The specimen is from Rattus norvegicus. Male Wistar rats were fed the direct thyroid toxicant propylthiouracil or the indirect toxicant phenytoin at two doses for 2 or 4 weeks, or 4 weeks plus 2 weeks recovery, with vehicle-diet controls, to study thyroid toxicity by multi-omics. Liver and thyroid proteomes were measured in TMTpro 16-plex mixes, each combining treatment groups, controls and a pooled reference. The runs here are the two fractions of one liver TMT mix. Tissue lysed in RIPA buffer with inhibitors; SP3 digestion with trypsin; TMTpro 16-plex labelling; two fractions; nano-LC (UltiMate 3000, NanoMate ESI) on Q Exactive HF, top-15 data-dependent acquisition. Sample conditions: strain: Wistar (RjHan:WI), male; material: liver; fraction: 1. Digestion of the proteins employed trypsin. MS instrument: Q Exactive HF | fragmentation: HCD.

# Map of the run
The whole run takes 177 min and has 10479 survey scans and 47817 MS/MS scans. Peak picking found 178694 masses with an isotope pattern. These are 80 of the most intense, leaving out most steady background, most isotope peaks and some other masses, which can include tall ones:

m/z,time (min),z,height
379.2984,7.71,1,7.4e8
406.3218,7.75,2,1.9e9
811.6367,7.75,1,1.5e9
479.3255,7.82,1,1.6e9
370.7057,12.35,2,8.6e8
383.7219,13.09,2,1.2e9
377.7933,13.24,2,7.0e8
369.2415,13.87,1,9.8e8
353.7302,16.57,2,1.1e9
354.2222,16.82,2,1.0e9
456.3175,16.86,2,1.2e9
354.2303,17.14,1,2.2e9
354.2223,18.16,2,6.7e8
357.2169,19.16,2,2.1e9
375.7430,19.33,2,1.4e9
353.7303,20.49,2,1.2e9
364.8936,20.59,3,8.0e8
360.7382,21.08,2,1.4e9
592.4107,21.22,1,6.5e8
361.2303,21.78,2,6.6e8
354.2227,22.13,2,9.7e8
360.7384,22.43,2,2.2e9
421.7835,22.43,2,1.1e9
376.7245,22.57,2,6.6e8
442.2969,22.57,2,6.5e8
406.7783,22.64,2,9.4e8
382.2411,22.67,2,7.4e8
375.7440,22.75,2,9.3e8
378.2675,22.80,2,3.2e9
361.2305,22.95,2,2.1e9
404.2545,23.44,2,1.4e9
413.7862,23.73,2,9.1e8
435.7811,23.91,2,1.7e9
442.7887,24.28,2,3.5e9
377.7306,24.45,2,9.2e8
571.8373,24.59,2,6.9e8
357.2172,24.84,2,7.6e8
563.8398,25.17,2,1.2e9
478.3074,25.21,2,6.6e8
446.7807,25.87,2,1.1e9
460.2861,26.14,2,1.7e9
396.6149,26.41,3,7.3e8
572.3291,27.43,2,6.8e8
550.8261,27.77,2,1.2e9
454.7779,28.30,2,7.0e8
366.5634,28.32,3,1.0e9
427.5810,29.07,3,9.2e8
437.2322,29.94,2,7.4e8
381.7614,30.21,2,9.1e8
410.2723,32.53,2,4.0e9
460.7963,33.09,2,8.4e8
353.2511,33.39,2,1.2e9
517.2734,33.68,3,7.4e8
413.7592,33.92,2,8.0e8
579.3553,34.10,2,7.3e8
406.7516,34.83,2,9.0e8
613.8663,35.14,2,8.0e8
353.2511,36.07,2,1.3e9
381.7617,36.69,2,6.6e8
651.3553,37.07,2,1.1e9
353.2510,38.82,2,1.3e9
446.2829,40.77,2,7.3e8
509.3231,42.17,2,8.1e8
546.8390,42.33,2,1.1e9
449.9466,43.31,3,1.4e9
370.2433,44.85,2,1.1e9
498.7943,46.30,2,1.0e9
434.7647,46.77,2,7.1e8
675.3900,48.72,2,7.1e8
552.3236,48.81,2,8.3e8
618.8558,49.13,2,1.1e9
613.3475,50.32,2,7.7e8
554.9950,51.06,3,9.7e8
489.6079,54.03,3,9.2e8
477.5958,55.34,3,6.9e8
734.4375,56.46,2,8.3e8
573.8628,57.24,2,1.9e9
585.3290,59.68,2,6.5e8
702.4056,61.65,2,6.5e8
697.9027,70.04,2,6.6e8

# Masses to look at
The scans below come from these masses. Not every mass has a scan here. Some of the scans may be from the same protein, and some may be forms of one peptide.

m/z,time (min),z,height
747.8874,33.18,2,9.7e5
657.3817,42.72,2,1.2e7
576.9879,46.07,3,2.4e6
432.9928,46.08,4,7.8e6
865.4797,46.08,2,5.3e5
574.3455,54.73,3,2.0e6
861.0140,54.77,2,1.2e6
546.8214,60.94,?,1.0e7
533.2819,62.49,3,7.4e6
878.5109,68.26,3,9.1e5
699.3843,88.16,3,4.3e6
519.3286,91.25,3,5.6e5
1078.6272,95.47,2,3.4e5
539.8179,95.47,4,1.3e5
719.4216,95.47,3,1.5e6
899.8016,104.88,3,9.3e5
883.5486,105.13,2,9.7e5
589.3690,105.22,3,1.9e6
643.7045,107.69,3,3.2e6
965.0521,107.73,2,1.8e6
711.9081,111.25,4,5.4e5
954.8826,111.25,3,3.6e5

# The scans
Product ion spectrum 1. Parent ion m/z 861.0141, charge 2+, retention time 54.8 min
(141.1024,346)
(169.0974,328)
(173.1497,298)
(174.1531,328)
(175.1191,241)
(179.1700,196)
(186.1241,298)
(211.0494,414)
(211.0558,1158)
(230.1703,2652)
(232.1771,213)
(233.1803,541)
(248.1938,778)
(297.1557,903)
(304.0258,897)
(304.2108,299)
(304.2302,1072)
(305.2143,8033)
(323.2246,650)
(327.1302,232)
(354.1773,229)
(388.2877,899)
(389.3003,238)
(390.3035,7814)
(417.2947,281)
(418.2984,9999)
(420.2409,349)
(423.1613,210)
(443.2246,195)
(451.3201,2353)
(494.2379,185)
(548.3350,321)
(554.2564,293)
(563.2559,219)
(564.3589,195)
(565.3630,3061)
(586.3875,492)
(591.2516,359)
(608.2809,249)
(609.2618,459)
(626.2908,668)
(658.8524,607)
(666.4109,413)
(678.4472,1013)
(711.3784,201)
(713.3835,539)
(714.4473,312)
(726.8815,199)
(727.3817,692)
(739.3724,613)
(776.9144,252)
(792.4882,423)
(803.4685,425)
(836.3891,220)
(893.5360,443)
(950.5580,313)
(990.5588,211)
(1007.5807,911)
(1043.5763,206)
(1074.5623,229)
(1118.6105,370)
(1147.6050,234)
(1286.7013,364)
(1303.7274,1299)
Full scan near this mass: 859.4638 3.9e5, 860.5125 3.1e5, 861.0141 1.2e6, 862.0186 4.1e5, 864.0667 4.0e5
Identified fragments: 451.3201: y1 +K(tmtpro); 565.3630: y2 +N; 678.4472: y3 +I; 792.4882: y4 +N; 893.5360: y5 +T; 950.5580: y6 +G; 1007.5807: y7 +G; 1303.7274: y10 +PAQ; 418.2984: b1 +(tmtpro)-I; 586.3875: b3 +PA; 714.4473: b4 +Q; 1043.5763: b8; 548.3350: y2-NH3; 990.5588: y7-NH3; 1118.6105: y8-NH3; 1286.7013: y10-NH3; 390.3035: a1; 141.1024: int PA-CO; 169.0974: int PA; 297.1557: int PAQ; 354.1773: int PAQG; 443.2246: int TNIN; 305.2143: tag ion
Leading candidate: (tmtpro)-IPAQGGTNINK(tmtpro) (prob. 99%)
Source protein: Inter alpha-trypsin inhibitor, heavy chain 4 (Itih4, F7EYF5)

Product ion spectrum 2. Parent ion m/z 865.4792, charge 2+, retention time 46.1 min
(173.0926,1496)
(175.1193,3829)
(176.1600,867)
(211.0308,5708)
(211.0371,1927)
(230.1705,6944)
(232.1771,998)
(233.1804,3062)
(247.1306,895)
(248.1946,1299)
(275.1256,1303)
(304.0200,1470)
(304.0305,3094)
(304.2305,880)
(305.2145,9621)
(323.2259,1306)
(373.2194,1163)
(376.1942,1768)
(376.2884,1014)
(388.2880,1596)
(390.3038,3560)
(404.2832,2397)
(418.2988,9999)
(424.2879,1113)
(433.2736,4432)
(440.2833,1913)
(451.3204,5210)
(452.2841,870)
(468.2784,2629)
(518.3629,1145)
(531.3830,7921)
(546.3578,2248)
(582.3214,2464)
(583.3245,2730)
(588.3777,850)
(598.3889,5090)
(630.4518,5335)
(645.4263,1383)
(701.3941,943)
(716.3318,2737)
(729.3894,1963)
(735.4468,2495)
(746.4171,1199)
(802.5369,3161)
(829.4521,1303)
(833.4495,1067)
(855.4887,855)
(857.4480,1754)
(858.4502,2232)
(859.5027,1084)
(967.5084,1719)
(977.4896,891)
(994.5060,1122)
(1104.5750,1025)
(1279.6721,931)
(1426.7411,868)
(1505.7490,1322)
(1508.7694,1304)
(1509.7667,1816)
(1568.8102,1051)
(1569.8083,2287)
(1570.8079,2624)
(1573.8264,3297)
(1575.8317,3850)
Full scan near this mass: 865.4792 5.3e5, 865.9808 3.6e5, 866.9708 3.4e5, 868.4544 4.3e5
Identified fragments: 451.3204: y1 +K(tmtpro); 598.3889: y2 +F; 735.4468: y3 +H; 468.2784: b1 +(tmtpro)-Y; 582.3214: b2 +N; 729.3894: b3 +F; 857.4480: b4 +Q; 994.5060: b5 +H; 977.4896: b5-NH3; 440.2833: a1; 701.3941: a3; 829.4521: a4; 305.2145: tag ion; 583.3245: b2 M+1; 858.4502: b4 M+1
Leading candidate: (tmtpro)-YNFQHHFK(tmtpro) as its M+1 isotope (prob. 99%)
Source protein: Inter alpha-trypsin inhibitor, heavy chain 4 (Itih4, F7EYF5)

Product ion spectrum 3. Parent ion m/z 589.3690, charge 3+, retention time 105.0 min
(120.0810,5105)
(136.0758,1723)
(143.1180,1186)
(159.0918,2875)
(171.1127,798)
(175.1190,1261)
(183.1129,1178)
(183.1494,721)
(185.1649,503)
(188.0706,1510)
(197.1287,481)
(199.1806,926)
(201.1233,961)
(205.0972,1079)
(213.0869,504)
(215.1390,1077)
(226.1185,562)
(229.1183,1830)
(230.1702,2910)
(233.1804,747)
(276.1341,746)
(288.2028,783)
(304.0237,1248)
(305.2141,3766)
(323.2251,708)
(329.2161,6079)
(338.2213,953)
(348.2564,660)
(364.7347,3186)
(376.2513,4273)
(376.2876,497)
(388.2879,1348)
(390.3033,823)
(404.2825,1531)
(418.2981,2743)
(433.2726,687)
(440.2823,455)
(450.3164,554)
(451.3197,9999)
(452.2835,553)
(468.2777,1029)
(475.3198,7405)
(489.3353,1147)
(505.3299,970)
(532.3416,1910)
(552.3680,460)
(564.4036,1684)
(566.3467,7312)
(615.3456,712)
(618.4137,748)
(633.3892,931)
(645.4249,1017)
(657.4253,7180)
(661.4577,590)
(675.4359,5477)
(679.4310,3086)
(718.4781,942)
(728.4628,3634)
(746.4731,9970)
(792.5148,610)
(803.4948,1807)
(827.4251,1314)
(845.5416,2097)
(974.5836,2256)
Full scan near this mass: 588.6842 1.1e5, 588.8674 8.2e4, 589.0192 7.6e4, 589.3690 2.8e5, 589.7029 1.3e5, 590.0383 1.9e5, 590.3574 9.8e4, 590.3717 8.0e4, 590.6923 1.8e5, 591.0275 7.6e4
Identified fragments: 451.3197: y1 +K(tmtpro); 566.3467: y2 +D; 679.4310: y3 +L; 792.5148: y4 +L; 376.2513: b1 +(tmtpro)-A; 475.3198: b2 +V; 675.4359: b4 +LS; 746.4731: b5 +A; 845.5416: b6 +V; 974.5836: b7 +E; 657.4253: b4-H2O; 728.4628: b5-H2O; 348.2564: a1; 718.4781: a5; 143.1180: int AV-CO; 171.1127: int AV; 183.1129: int LS-H2O; 201.1233: int LS; 229.1183: int VE; 305.2141: tag ion
Leading candidate: (tmtpro)-AVLSAVELLDK(tmtpro) (prob. 99%)
Source protein: Inter alpha-trypsin inhibitor, heavy chain 4 (Itih4, F7EYF5)

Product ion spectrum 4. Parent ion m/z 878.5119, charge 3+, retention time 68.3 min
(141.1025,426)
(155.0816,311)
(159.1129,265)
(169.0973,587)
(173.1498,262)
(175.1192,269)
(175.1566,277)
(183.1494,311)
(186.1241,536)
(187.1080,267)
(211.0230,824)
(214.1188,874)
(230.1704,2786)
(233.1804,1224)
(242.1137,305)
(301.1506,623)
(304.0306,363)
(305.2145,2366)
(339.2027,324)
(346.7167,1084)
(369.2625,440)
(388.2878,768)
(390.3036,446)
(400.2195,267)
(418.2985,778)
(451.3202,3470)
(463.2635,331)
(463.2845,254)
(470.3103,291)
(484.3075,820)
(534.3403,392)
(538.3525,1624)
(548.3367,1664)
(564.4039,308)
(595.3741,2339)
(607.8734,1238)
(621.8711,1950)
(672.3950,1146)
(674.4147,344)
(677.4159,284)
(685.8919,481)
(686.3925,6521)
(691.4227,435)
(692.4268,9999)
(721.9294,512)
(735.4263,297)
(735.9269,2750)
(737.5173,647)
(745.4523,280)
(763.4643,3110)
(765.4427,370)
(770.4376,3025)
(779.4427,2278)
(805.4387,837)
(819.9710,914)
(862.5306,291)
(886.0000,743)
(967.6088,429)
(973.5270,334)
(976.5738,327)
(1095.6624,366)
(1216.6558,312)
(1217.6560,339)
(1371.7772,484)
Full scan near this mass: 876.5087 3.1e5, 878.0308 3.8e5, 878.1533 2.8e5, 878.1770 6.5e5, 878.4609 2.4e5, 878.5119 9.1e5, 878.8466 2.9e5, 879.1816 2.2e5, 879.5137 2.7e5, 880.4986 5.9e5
Identified fragments: 451.3202: y1 +K(tmtpro); 538.3525: y2 +S; 595.3741: y3 +G; 692.4268: y4 +P; 346.7167: y4^2+; 763.4643: y5 +A; 862.5306: y6 +V; 976.5738: y7 +N; 737.5173: b1 +(tmtpro)-K(tmtpro); 369.2625: b1^2+; 967.6088: b3 +TE; 484.3075: b3^2+; 1095.6624: b4 +Q; 548.3367: b4^2+; 621.8711: b5^2+ +F; 1371.7772: b6 +E; 686.3925: b6^2+; 735.9269: b7^2+ +V; 779.4427: b8^2+ +S; 886.0000: b10^2+ +VN; 674.4147: y4-H2O; 745.4523: y5-H2O; 770.4376: b8-H2O^2+; 819.9710: b9-H2O^2+; 141.1025: int AP-CO; 155.0816: int PG; 159.1129: int VS-CO; 169.0973: int AP; 186.1241: int VN-CO; 187.1080: int VS; 214.1188: int VN; 242.1137: int PGS; 301.1506: int SVN; 400.2195: int VSVN; 305.2145: tag ion
Leading candidate: (tmtpro)-K(tmtpro)TEQFEVSVNVAPGSK(tmtpro) as its M+1 isotope (prob. 99%)
Source protein: Inter alpha-trypsin inhibitor, heavy chain 4 (Itih4, F7EYF5)

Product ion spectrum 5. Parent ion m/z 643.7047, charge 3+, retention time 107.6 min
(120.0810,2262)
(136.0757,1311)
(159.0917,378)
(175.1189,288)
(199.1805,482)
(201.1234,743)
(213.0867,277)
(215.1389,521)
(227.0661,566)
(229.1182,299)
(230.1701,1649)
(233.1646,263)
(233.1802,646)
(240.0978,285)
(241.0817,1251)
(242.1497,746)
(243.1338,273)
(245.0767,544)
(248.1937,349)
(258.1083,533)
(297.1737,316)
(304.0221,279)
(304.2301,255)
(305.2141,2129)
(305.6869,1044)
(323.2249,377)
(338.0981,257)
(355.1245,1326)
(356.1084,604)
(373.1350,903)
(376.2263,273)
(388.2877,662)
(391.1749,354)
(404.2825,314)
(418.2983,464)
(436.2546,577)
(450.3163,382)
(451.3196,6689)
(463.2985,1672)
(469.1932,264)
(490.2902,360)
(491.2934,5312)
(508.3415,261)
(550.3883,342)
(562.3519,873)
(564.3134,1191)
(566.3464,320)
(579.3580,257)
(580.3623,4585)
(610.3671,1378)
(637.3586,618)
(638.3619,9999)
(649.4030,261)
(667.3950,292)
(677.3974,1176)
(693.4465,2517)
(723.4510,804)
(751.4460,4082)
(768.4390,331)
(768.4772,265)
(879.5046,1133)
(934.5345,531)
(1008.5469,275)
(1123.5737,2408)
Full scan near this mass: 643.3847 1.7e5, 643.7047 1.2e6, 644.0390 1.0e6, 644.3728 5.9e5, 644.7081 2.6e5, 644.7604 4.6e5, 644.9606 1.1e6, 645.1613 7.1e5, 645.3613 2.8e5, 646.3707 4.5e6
Identified fragments: 451.3196: y1 +K(tmtpro); 580.3623: y2 +E; 693.4465: y3 +L; 491.2934: b1 +(tmtpro)-W; 638.3619: b2 +F; 751.4460: b3 +L; 879.5046: b4 +Q; 1008.5469: b5 +E; 1123.5737: b6 +D; 562.3519: y2-H2O; 463.2985: a1; 610.3671: a2; 723.4510: a3; 201.1234: int DI-CO; 215.1389: int LE-CO; 227.0661: int ED-H2O; 229.1182: int DI; 240.0978: int QE-H2O; 242.1497: int LQ; 243.1338: int LE; 245.0767: int ED; 258.1083: int QE; 355.1245: int QED-H2O; 373.1350: int QED; 120.0810: Imm-F; 159.0917: Imm-W; 305.2141: tag ion
Leading candidate: (tmtpro)-WFLQEDILEK(tmtpro) (prob. 99%)
Source protein: Arylacetamide deacetylase (Aadac, Q9QZH8)

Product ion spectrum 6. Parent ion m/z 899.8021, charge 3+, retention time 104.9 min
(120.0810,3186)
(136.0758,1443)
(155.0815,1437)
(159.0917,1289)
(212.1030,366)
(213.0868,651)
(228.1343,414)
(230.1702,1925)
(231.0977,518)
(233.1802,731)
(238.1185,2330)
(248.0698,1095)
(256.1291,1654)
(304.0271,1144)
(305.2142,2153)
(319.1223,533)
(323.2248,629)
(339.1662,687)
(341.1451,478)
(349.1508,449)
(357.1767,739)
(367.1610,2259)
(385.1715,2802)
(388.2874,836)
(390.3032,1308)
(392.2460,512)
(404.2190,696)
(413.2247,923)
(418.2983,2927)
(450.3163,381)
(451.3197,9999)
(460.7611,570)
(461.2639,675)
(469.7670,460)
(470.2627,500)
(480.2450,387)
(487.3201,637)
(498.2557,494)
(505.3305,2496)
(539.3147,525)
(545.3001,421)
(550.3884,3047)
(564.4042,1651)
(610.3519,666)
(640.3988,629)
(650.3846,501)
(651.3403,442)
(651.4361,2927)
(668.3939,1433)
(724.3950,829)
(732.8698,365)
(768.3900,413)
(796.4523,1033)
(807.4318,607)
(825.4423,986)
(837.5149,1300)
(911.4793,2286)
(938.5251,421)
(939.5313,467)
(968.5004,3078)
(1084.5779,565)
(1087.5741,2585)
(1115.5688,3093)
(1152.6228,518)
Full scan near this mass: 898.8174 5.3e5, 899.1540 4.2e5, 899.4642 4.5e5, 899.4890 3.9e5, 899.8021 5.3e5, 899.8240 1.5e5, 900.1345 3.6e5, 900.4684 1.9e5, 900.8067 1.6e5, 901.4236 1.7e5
Identified fragments: 451.3197: y1 +K(tmtpro); 550.3884: y2 +V; 651.4361: y3 +T; 837.5149: y4 +W; 1084.5779: y6 +SC(cam); 418.2983: b1 +(tmtpro)-L; 505.3305: b2 +S; 668.3939: b3 +Y; 796.4523: b4 +Q; 911.4793: b5 +D; 968.5004: b6 +G; 1115.5688: b7 +F; 487.3201: b2-H2O; 650.3846: b3-H2O; 390.3032: a1; 640.3988: a3; 1087.5741: a7; 155.0815: int PG; 213.0868: int TE-H2O; 231.0977: int TE; 238.1185: int PGT-H2O; 248.0698: int SC(cam); 256.1291: int PGT; 385.1715: int PGTE; 498.2557: int PGTEI; 120.0810: Imm-F; 136.0758: Imm-Y; 159.0917: Imm-W; 305.2142: tag ion
Leading candidate: (tmtpro)-LSYQDGFPGTEISC(cam)WTVK(tmtpro) as its M+1 isotope (prob. 99%)
Source protein: Inter alpha-trypsin inhibitor, heavy chain 4 (Itih4, F7EYF5)

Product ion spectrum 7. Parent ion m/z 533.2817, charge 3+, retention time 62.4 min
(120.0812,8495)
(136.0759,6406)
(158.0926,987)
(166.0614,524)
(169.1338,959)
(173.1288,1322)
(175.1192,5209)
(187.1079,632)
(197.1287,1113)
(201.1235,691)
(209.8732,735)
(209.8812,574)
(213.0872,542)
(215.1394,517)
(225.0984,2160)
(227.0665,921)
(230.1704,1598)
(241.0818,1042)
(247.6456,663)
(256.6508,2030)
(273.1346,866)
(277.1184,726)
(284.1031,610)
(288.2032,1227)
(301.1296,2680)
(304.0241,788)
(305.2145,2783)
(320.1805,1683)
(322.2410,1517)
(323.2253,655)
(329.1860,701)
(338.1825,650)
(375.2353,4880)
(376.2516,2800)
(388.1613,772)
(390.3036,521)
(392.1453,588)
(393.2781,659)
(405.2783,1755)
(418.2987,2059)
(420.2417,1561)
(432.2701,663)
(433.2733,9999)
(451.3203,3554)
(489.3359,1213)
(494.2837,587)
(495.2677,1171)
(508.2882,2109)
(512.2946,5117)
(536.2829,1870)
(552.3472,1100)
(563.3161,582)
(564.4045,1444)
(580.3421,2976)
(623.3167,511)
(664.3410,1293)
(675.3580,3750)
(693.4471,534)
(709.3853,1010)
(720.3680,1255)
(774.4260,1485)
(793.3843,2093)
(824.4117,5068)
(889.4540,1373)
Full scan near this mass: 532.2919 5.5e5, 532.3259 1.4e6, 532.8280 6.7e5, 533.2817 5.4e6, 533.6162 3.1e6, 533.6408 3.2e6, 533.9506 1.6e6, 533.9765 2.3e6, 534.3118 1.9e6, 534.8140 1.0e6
Identified fragments: 175.1192: y1 +R; 288.2032: y2 +L; 375.2353: y3 +S; 512.2946: y4 +H; 256.6508: y4^2+; 675.3580: y5 +Y; 338.1825: y5^2+; 774.4260: y6 +V; 889.4540: y7 +D; 433.2733: b1 +(tmtpro)-Q; 580.3421: b2 +F; 709.3853: b3 +E; 824.4117: b4 +D; 158.0926: y1-NH3; 494.2837: y4-H2O; 495.2677: y4-NH3; 247.6456: y4-H2O^2+; 563.3161: b2-NH3; 405.2783: a1; 552.3472: a2; 173.1288: int SL-CO; 201.1235: int SL; 225.0984: int HS; 273.1346: int YH-CO; 277.1184: int FE; 301.1296: int YH; 388.1613: int YHS; 392.1453: int FED; 120.0812: Imm-F; 136.0759: Imm-Y; 305.2145: tag ion
Leading candidate: (tmtpro)-QFEDVYHSLR (prob. 99%)
Source protein: Arylacetamide deacetylase (Aadac, Q9QZH8)

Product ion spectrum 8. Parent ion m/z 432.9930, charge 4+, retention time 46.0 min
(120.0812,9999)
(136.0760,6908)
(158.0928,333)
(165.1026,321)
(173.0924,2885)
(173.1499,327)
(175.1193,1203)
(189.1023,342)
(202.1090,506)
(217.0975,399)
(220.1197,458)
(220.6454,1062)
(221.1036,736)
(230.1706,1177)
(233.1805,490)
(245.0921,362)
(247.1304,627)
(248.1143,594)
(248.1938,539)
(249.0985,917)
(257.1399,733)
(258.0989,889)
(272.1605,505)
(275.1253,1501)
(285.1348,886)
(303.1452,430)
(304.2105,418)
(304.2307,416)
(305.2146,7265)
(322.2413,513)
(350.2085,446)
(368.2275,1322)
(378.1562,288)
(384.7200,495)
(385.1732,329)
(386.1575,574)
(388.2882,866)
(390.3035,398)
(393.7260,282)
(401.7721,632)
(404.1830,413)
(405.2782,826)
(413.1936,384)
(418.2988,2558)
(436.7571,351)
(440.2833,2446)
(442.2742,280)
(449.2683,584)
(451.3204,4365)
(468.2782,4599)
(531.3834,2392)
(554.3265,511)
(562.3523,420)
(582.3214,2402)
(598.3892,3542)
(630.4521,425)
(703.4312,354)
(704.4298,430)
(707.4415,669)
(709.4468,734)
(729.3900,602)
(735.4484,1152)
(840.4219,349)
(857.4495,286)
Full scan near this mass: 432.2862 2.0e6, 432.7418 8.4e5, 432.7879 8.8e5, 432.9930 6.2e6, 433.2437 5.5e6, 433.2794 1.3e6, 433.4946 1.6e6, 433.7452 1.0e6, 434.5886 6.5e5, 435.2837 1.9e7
Identified fragments: 451.3204: y1 +K(tmtpro); 598.3892: y2 +F; 735.4484: y3 +H; 368.2275: y3^2+; 436.7571: y4^2+ +H; 468.2782: b1 +(tmtpro)-Y; 582.3214: b2 +N; 729.3900: b3 +F; 857.4495: b4 +Q; 840.4219: b4-NH3; 440.2833: a1; 554.3265: a2; 247.1304: int HH-CO; 257.1399: int HF-CO; 275.1253: int HH; 285.1348: int HF; 413.1936: int FQH; 120.0812: Imm-F; 136.0760: Imm-Y; 305.2146: tag ion
Leading candidate: (tmtpro)-YNFQHHFK(tmtpro) (prob. 99%)
Source protein: Inter alpha-trypsin inhibitor, heavy chain 4 (Itih4, F7EYF5)

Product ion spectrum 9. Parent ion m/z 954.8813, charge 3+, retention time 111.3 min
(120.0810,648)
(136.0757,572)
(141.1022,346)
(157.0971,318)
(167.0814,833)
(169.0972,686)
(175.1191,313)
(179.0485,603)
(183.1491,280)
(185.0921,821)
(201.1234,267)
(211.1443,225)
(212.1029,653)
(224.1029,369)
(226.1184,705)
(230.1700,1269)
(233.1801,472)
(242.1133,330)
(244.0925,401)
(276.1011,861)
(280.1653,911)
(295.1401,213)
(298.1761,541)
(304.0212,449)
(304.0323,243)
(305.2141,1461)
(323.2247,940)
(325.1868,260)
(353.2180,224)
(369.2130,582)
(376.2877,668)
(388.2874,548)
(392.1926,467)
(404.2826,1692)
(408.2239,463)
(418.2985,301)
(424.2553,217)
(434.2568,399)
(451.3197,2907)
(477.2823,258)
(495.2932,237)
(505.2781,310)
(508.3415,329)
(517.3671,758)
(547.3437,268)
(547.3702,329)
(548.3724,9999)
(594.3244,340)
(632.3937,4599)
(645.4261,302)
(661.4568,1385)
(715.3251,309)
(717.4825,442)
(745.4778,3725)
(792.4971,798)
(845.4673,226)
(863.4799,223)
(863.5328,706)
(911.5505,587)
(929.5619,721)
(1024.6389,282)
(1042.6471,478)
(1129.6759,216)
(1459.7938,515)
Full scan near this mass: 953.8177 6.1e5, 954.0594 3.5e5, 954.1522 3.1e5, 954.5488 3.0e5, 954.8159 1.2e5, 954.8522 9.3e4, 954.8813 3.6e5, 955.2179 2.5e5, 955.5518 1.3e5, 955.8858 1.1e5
Identified fragments: 451.3197: y1 +K(tmtpro); 548.3724: y2 +P; 661.4568: y3 +L; 792.4971: y4 +M; 863.5328: y5 +A; 404.2826: b1 +(tmtpro)-V; 517.3671: b2 +L; 632.3937: b3 +D; 745.4778: b4 +L; 929.5619: b6 +PS; 1042.6471: b7 +L; 1129.6759: b8 +S; 1459.7938: b11 +SQD; 911.5505: b6-H2O; 1024.6389: b7-H2O; 376.2877: a1; 717.4825: a4; 141.1022: int PA-CO; 157.0971: int PS-CO; 167.0814: int PS-H2O; 169.0972: int PA; 183.1491: int LP-CO; 185.0921: int PS; 201.1234: int SL; 211.1443: int LP; 226.1184: int PAG; 242.1133: int AGP(ox); 244.0925: int QD; 280.1653: int LPS-H2O; 298.1761: int LPS; 305.2141: tag ion
Leading candidate: (tmtpro)-VLDLPSLSSQDPAGP(ox)SLAMLPK(tmtpro) as its M+2 isotope (prob. 40%); or (tmtpro)-VLDLPSLSSQDP(ox)AGPSLAMLPK(tmtpro) as its M+2 isotope (prob. 35%); or (tmtpro)-VLDLPSLSSQDPAGPSLAM(ox)LPK(tmtpro) as its M+2 isotope (prob. 10%)
Source protein: Inter alpha-trypsin inhibitor, heavy chain 4 (Itih4, F7EYF5)

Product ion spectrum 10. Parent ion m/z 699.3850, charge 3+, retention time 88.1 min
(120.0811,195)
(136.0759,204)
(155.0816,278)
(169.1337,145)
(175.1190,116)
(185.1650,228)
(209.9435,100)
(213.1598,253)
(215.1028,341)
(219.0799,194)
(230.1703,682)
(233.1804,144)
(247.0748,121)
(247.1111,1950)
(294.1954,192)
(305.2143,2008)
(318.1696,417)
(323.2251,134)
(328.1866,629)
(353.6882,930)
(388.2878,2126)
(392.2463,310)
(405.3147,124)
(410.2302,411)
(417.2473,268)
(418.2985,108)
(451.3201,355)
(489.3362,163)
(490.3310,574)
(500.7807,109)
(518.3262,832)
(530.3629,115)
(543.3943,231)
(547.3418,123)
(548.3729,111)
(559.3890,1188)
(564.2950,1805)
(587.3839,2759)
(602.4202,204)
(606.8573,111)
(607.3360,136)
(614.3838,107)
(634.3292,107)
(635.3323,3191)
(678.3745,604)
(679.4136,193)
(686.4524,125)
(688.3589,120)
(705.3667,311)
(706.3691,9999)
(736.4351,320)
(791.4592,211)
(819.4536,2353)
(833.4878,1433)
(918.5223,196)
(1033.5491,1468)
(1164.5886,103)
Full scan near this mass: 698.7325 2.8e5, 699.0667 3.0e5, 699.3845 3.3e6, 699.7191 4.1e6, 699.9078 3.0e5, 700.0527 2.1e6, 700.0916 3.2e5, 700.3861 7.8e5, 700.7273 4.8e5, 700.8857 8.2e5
Identified fragments: -
Leading candidate: unassigned

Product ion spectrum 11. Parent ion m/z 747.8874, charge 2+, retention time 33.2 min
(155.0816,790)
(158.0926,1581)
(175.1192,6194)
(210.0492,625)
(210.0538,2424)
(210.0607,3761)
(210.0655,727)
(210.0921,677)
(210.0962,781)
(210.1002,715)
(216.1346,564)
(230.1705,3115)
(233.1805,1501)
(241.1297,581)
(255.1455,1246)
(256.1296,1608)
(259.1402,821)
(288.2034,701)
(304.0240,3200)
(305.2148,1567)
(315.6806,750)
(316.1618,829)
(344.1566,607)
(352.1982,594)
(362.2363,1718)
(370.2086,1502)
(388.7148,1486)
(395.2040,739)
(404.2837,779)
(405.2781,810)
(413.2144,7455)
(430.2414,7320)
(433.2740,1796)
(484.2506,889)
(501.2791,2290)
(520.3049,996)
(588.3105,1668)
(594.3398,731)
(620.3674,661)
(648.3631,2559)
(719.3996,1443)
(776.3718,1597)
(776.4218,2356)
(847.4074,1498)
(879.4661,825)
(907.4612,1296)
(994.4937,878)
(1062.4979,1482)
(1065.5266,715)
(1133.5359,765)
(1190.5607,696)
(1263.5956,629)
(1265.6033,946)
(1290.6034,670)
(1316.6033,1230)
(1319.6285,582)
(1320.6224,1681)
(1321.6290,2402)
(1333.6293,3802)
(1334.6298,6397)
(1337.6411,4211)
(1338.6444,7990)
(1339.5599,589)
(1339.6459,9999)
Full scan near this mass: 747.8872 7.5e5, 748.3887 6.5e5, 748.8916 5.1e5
Identified fragments: 175.1192: y1 +R; 430.2414: y4 +PGT; 501.2791: y5 +A; 588.3105: y6 +S; 776.3718: y8 +GM; 847.4074: y9 +A; 1062.4979: y11 +SQ; 1133.5359: y12 +A; 362.2363: b1 +(tmtpro)-G; 433.2740: b2 +A; 520.3049: b3 +S; 648.3631: b4 +Q; 719.3996: b5 +A; 776.4218: b6 +G; 907.4612: b7 +M; 994.4937: b8 +S; 1065.5266: b9 +A; 158.0926: y1-NH3; 259.1402: y2-NH3; 316.1618: y3-NH3; 413.2144: y4-NH3; 484.2506: y5-NH3; 405.2781: a2; 620.3674: a4; 879.4661: a7; 256.1296: int SAP; 344.1566: int SQAG; 305.2148: tag ion
Leading candidate: (tmtpro)-GASQAGMSAPGTR (prob. 99%)
Source protein: Calponin-3 (Cnn3, P37397)

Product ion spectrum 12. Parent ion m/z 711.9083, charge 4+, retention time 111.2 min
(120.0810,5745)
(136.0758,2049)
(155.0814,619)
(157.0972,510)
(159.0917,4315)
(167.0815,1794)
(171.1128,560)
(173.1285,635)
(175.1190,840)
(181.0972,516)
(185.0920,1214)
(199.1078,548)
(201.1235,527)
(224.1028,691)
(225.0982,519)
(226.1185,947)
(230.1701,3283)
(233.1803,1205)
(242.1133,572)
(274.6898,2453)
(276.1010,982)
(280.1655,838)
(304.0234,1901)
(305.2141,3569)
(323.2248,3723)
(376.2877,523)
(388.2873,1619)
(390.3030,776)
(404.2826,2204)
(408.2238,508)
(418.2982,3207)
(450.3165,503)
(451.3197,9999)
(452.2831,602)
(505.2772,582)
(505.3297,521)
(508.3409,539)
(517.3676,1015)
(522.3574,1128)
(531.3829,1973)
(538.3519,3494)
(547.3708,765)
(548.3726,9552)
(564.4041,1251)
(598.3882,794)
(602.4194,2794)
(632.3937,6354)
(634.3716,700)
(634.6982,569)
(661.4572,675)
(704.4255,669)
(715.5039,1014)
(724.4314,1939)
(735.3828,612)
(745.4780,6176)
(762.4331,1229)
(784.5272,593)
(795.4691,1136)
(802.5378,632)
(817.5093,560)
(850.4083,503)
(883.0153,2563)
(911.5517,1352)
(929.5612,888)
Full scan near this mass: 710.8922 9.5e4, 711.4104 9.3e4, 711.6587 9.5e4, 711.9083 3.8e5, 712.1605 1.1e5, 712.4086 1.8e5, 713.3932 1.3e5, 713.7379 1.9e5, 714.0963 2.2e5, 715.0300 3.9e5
Identified fragments: 451.3197: y1 +K(tmtpro); 548.3726: y2 +P; 274.6898: y2^2+; 661.4572: y3 +L; 404.2826: b1 +(tmtpro)-V; 517.3676: b2 +L; 632.3937: b3 +D; 745.4780: b4 +L; 929.5612: b6 +PS; 911.5517: b6-H2O; 376.2877: a1; 224.1028: int GPS-H2O; 226.1185: int PAG; 242.1133: int GPS; 305.2141: tag ion
Leading candidate: (tmtpro)-VLDLPSLSSQDPAGPSLAMLPK(tmtpro) (prob. 90%)
Source protein: Inter alpha-trypsin inhibitor, heavy chain 4 (Itih4, F7EYF5)

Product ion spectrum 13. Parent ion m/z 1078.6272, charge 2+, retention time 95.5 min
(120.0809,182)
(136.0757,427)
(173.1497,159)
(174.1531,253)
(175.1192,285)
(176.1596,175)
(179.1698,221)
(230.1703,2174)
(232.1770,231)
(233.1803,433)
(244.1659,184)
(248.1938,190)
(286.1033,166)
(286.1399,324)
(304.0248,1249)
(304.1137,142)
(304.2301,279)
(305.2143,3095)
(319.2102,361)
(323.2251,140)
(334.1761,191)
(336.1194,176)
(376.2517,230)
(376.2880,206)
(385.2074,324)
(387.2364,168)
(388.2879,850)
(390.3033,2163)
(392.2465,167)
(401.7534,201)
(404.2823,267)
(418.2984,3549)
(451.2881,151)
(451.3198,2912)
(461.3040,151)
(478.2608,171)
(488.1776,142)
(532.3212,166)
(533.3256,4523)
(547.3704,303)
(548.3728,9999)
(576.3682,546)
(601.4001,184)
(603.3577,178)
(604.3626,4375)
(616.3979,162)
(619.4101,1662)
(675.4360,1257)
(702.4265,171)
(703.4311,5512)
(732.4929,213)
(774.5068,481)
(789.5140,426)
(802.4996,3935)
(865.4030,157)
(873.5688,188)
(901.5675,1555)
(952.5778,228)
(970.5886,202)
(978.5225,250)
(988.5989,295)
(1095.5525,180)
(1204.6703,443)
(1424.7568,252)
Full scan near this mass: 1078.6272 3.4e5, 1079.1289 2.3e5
Identified fragments: 451.3198: y1 +K(tmtpro); 548.3728: y2 +P; 619.4101: y3 +A; 732.4929: y4 +L; 789.5140: y5 +G; 952.5778: y6 +Y; 418.2984: b1 +(tmtpro)-L; 533.3256: b2 +D; 604.3626: b3 +A; 703.4311: b4 +V; 802.4996: b5 +V; 901.5675: b6 +V; 988.5989: b7 +S; 1204.6703: b9 +TD; 1424.7568: b11 +YG; 601.4001: y3-H2O; 970.5886: b7-H2O; 390.3033: a1; 576.3682: a3; 675.4360: a4; 774.5068: a5; 873.5688: a6; 286.1033: int STD-H2O; 286.1399: int DAV; 304.1137: int STD; 334.1761: int YGL; 336.1194: int DYG; 385.2074: int DAVV; 136.0757: Imm-Y; 305.2143: tag ion
Leading candidate: (tmtpro)-LDAVVVSTDYGLAPK(tmtpro) (prob. 99%)
Source protein: Arylacetamide deacetylase (Aadac, Q9QZH8)

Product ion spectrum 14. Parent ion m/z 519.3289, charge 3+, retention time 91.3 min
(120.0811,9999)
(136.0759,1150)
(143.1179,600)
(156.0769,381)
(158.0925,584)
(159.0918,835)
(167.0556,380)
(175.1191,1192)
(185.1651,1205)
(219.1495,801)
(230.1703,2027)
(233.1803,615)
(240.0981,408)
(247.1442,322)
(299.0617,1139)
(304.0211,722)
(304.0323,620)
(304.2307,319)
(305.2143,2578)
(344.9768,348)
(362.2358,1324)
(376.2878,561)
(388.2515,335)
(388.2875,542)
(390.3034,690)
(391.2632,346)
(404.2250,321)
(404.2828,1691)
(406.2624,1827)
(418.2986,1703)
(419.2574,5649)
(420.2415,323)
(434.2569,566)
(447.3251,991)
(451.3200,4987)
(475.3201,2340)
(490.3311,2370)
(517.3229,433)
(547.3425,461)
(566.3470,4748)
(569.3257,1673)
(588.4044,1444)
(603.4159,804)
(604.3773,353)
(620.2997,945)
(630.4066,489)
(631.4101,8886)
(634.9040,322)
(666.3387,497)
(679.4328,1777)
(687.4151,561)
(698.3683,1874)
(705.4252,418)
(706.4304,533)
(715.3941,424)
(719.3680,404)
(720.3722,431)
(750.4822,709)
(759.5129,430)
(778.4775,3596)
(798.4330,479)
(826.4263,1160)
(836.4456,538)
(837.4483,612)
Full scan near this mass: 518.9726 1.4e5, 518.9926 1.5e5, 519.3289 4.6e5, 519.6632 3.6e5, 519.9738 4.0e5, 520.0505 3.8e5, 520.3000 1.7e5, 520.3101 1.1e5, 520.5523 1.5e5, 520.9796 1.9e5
Identified fragments: 451.3200: y1 +K(tmtpro); 566.3470: y2 +D; 679.4328: y3 +I; 419.2574: b1 +(tmtpro)-N; 631.4101: b3 +VL; 778.4775: b4 +F; 391.2632: a1; 490.3311: a2; 603.4159: a3; 750.4822: a4; 219.1495: int FV-CO; 247.1442: int FV; 120.0811: Imm-F; 305.2143: tag ion
Leading candidate: (tmtpro)-NVLFVIDK(tmtpro) (prob. 98%)
Source protein: Inter alpha-trypsin inhibitor, heavy chain 4 (Itih4, F7EYF5)

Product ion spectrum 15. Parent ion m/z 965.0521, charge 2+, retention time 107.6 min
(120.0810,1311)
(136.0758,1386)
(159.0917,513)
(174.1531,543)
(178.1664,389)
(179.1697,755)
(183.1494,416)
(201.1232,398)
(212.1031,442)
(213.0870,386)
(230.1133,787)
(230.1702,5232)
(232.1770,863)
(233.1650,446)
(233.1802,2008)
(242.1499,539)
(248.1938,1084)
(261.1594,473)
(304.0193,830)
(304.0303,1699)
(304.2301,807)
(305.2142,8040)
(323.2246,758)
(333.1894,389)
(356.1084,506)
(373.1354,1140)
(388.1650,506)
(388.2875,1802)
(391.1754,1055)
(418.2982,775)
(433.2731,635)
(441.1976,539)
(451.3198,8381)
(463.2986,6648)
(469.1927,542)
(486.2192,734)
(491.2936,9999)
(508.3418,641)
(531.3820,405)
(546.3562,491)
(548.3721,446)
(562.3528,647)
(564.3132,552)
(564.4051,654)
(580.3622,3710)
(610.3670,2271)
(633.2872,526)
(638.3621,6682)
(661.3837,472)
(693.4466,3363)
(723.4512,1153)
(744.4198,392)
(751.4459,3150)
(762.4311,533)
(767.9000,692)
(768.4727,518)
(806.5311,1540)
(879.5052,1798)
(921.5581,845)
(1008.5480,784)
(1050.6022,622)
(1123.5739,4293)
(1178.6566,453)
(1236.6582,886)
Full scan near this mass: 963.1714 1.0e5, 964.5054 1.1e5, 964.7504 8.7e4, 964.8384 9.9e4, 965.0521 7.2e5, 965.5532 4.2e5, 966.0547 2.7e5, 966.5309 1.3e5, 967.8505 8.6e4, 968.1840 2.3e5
Same neutral mass as scan 5, in a different charge state and at about the same time. Recurring here: scan 5's b2, b3, b4, b5, b6, y1, y2 and y3.
Identified fragments: 451.3198: y1 +K(tmtpro); 580.3622: y2 +E; 693.4466: y3 +L; 806.5311: y4 +I; 921.5581: y5 +D; 1050.6022: y6 +E; 1178.6566: y7 +Q; 491.2936: b1 +(tmtpro)-W; 638.3621: b2 +F; 751.4459: b3 +L; 879.5052: b4 +Q; 1008.5480: b5 +E; 1123.5739: b6 +D; 1236.6582: b7 +I; 562.3528: y2-H2O; 463.2986: a1; 610.3670: a2; 723.4512: a3; 233.1650: int FL-CO; 242.1499: int LQ; 261.1594: int FL; 373.1354: int QED; 486.2192: int LQED; 120.0810: Imm-F; 159.0917: Imm-W; 305.2142: tag ion
Leading candidate: (tmtpro)-WFLQEDILEK(tmtpro) (prob. 99%)
Source protein: Arylacetamide deacetylase (Aadac, Q9QZH8)

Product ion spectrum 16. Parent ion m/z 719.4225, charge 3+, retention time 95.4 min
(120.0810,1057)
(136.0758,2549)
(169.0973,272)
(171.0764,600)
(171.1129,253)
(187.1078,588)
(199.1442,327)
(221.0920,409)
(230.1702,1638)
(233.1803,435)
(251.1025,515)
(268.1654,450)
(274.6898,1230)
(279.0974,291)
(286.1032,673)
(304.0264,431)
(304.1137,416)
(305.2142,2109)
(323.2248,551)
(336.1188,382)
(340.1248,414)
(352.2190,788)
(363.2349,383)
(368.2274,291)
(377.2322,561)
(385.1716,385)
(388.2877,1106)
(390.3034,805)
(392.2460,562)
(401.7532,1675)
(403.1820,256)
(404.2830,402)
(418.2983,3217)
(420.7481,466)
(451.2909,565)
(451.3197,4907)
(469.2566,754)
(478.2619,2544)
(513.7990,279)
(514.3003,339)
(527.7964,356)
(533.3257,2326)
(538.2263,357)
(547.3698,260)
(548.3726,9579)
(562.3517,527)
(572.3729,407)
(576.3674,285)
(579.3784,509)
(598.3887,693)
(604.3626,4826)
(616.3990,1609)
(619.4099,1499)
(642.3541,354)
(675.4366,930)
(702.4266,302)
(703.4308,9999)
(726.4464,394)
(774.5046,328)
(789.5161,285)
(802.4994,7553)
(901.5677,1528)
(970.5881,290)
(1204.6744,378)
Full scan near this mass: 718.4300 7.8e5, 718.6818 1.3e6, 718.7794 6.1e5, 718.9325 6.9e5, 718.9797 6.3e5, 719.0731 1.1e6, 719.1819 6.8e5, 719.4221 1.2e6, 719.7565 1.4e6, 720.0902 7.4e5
The same neutral mass as scan 13, at another charge and at about the same time. Recurring here: that scan's b4, b5, b6, b9, y1, y2, y3 and y5.
Identified fragments: 451.3197: y1 +K(tmtpro); 548.3726: y2 +P; 274.6898: y2^2+; 619.4099: y3 +A; 789.5161: y5 +GL; 418.2983: b1 +(tmtpro)-L; 533.3257: b2 +D; 604.3626: b3 +A; 703.4308: b4 +V; 802.4994: b5 +V; 901.5677: b6 +V; 1204.6744: b9 +STD; 970.5881: b7-H2O; 390.3034: a1; 576.3674: a3; 675.4366: a4; 774.5046: a5; 169.0973: int AP; 171.1129: int AV; 187.1078: int VS; 199.1442: int VV; 221.0920: int YG; 251.1025: int DY-CO; 279.0974: int DY; 286.1032: int STD-H2O; 304.1137: int STD; 336.1188: int DYG; 403.1820: int VSTD; 136.0758: Imm-Y; 305.2142: tag ion
Leading candidate: (tmtpro)-LDAVVVSTDYGLAPK(tmtpro) (prob. 99%)
Source protein: Arylacetamide deacetylase (Aadac, Q9QZH8)

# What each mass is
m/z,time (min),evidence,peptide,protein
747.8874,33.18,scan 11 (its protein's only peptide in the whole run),(tmtpro)-GASQAGMSAPGTR,Cnn3 (rests on one peptide)
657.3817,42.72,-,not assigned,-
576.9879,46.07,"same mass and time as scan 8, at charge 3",(tmtpro)-YNFQHHFK(tmtpro),Itih4
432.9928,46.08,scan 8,(tmtpro)-YNFQHHFK(tmtpro),Itih4
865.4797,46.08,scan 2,(tmtpro)-YNFQHHFK(tmtpro) as its M+1 isotope,Itih4
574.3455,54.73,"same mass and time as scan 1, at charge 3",(tmtpro)-IPAQGGTNINK(tmtpro),Itih4
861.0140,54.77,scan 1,(tmtpro)-IPAQGGTNINK(tmtpro),Itih4
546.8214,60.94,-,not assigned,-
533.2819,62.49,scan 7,(tmtpro)-QFEDVYHSLR,Aadac
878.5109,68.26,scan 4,(tmtpro)-K(tmtpro)TEQFEVSVNVAPGSK(tmtpro) as its M+1 isotope,Itih4
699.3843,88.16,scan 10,not assigned,-
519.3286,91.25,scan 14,(tmtpro)-NVLFVIDK(tmtpro),Itih4
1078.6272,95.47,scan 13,(tmtpro)-LDAVVVSTDYGLAPK(tmtpro),Aadac
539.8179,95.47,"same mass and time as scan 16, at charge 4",(tmtpro)-LDAVVVSTDYGLAPK(tmtpro),Aadac
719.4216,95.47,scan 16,(tmtpro)-LDAVVVSTDYGLAPK(tmtpro),Aadac
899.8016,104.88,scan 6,(tmtpro)-LSYQDGFPGTEISC(cam)WTVK(tmtpro) as its M+1 isotope,Itih4
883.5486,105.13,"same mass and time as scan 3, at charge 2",(tmtpro)-AVLSAVELLDK(tmtpro),Itih4
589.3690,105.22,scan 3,(tmtpro)-AVLSAVELLDK(tmtpro),Itih4
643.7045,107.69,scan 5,(tmtpro)-WFLQEDILEK(tmtpro),Aadac
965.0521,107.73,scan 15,(tmtpro)-WFLQEDILEK(tmtpro),Aadac
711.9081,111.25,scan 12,(tmtpro)-VLDLPSLSSQDPAGPSLAMLPK(tmtpro),Itih4
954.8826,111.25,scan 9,(tmtpro)-VLDLPSLSSQDPAGP(ox)SLAMLPK(tmtpro) as its M+2 isotope (site uncertain),Itih4

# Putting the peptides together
- Scans 1, 2, 3, 4, 6, 8, 9, 12 and 14: 7 peptides of Inter alpha-trypsin inhibitor, heavy chain 4 (Itih4, F7EYF5). These scans cover residues 124-139, 274-281, 344-365, 480-487, 700-721 and 915-932 of its 933 residues.
- Scans 5, 7, 13, 15 and 16: 3 peptides of Arylacetamide deacetylase (Aadac, Q9QZH8). These scans cover residues 135-149 and 155-174 of its 398 residues.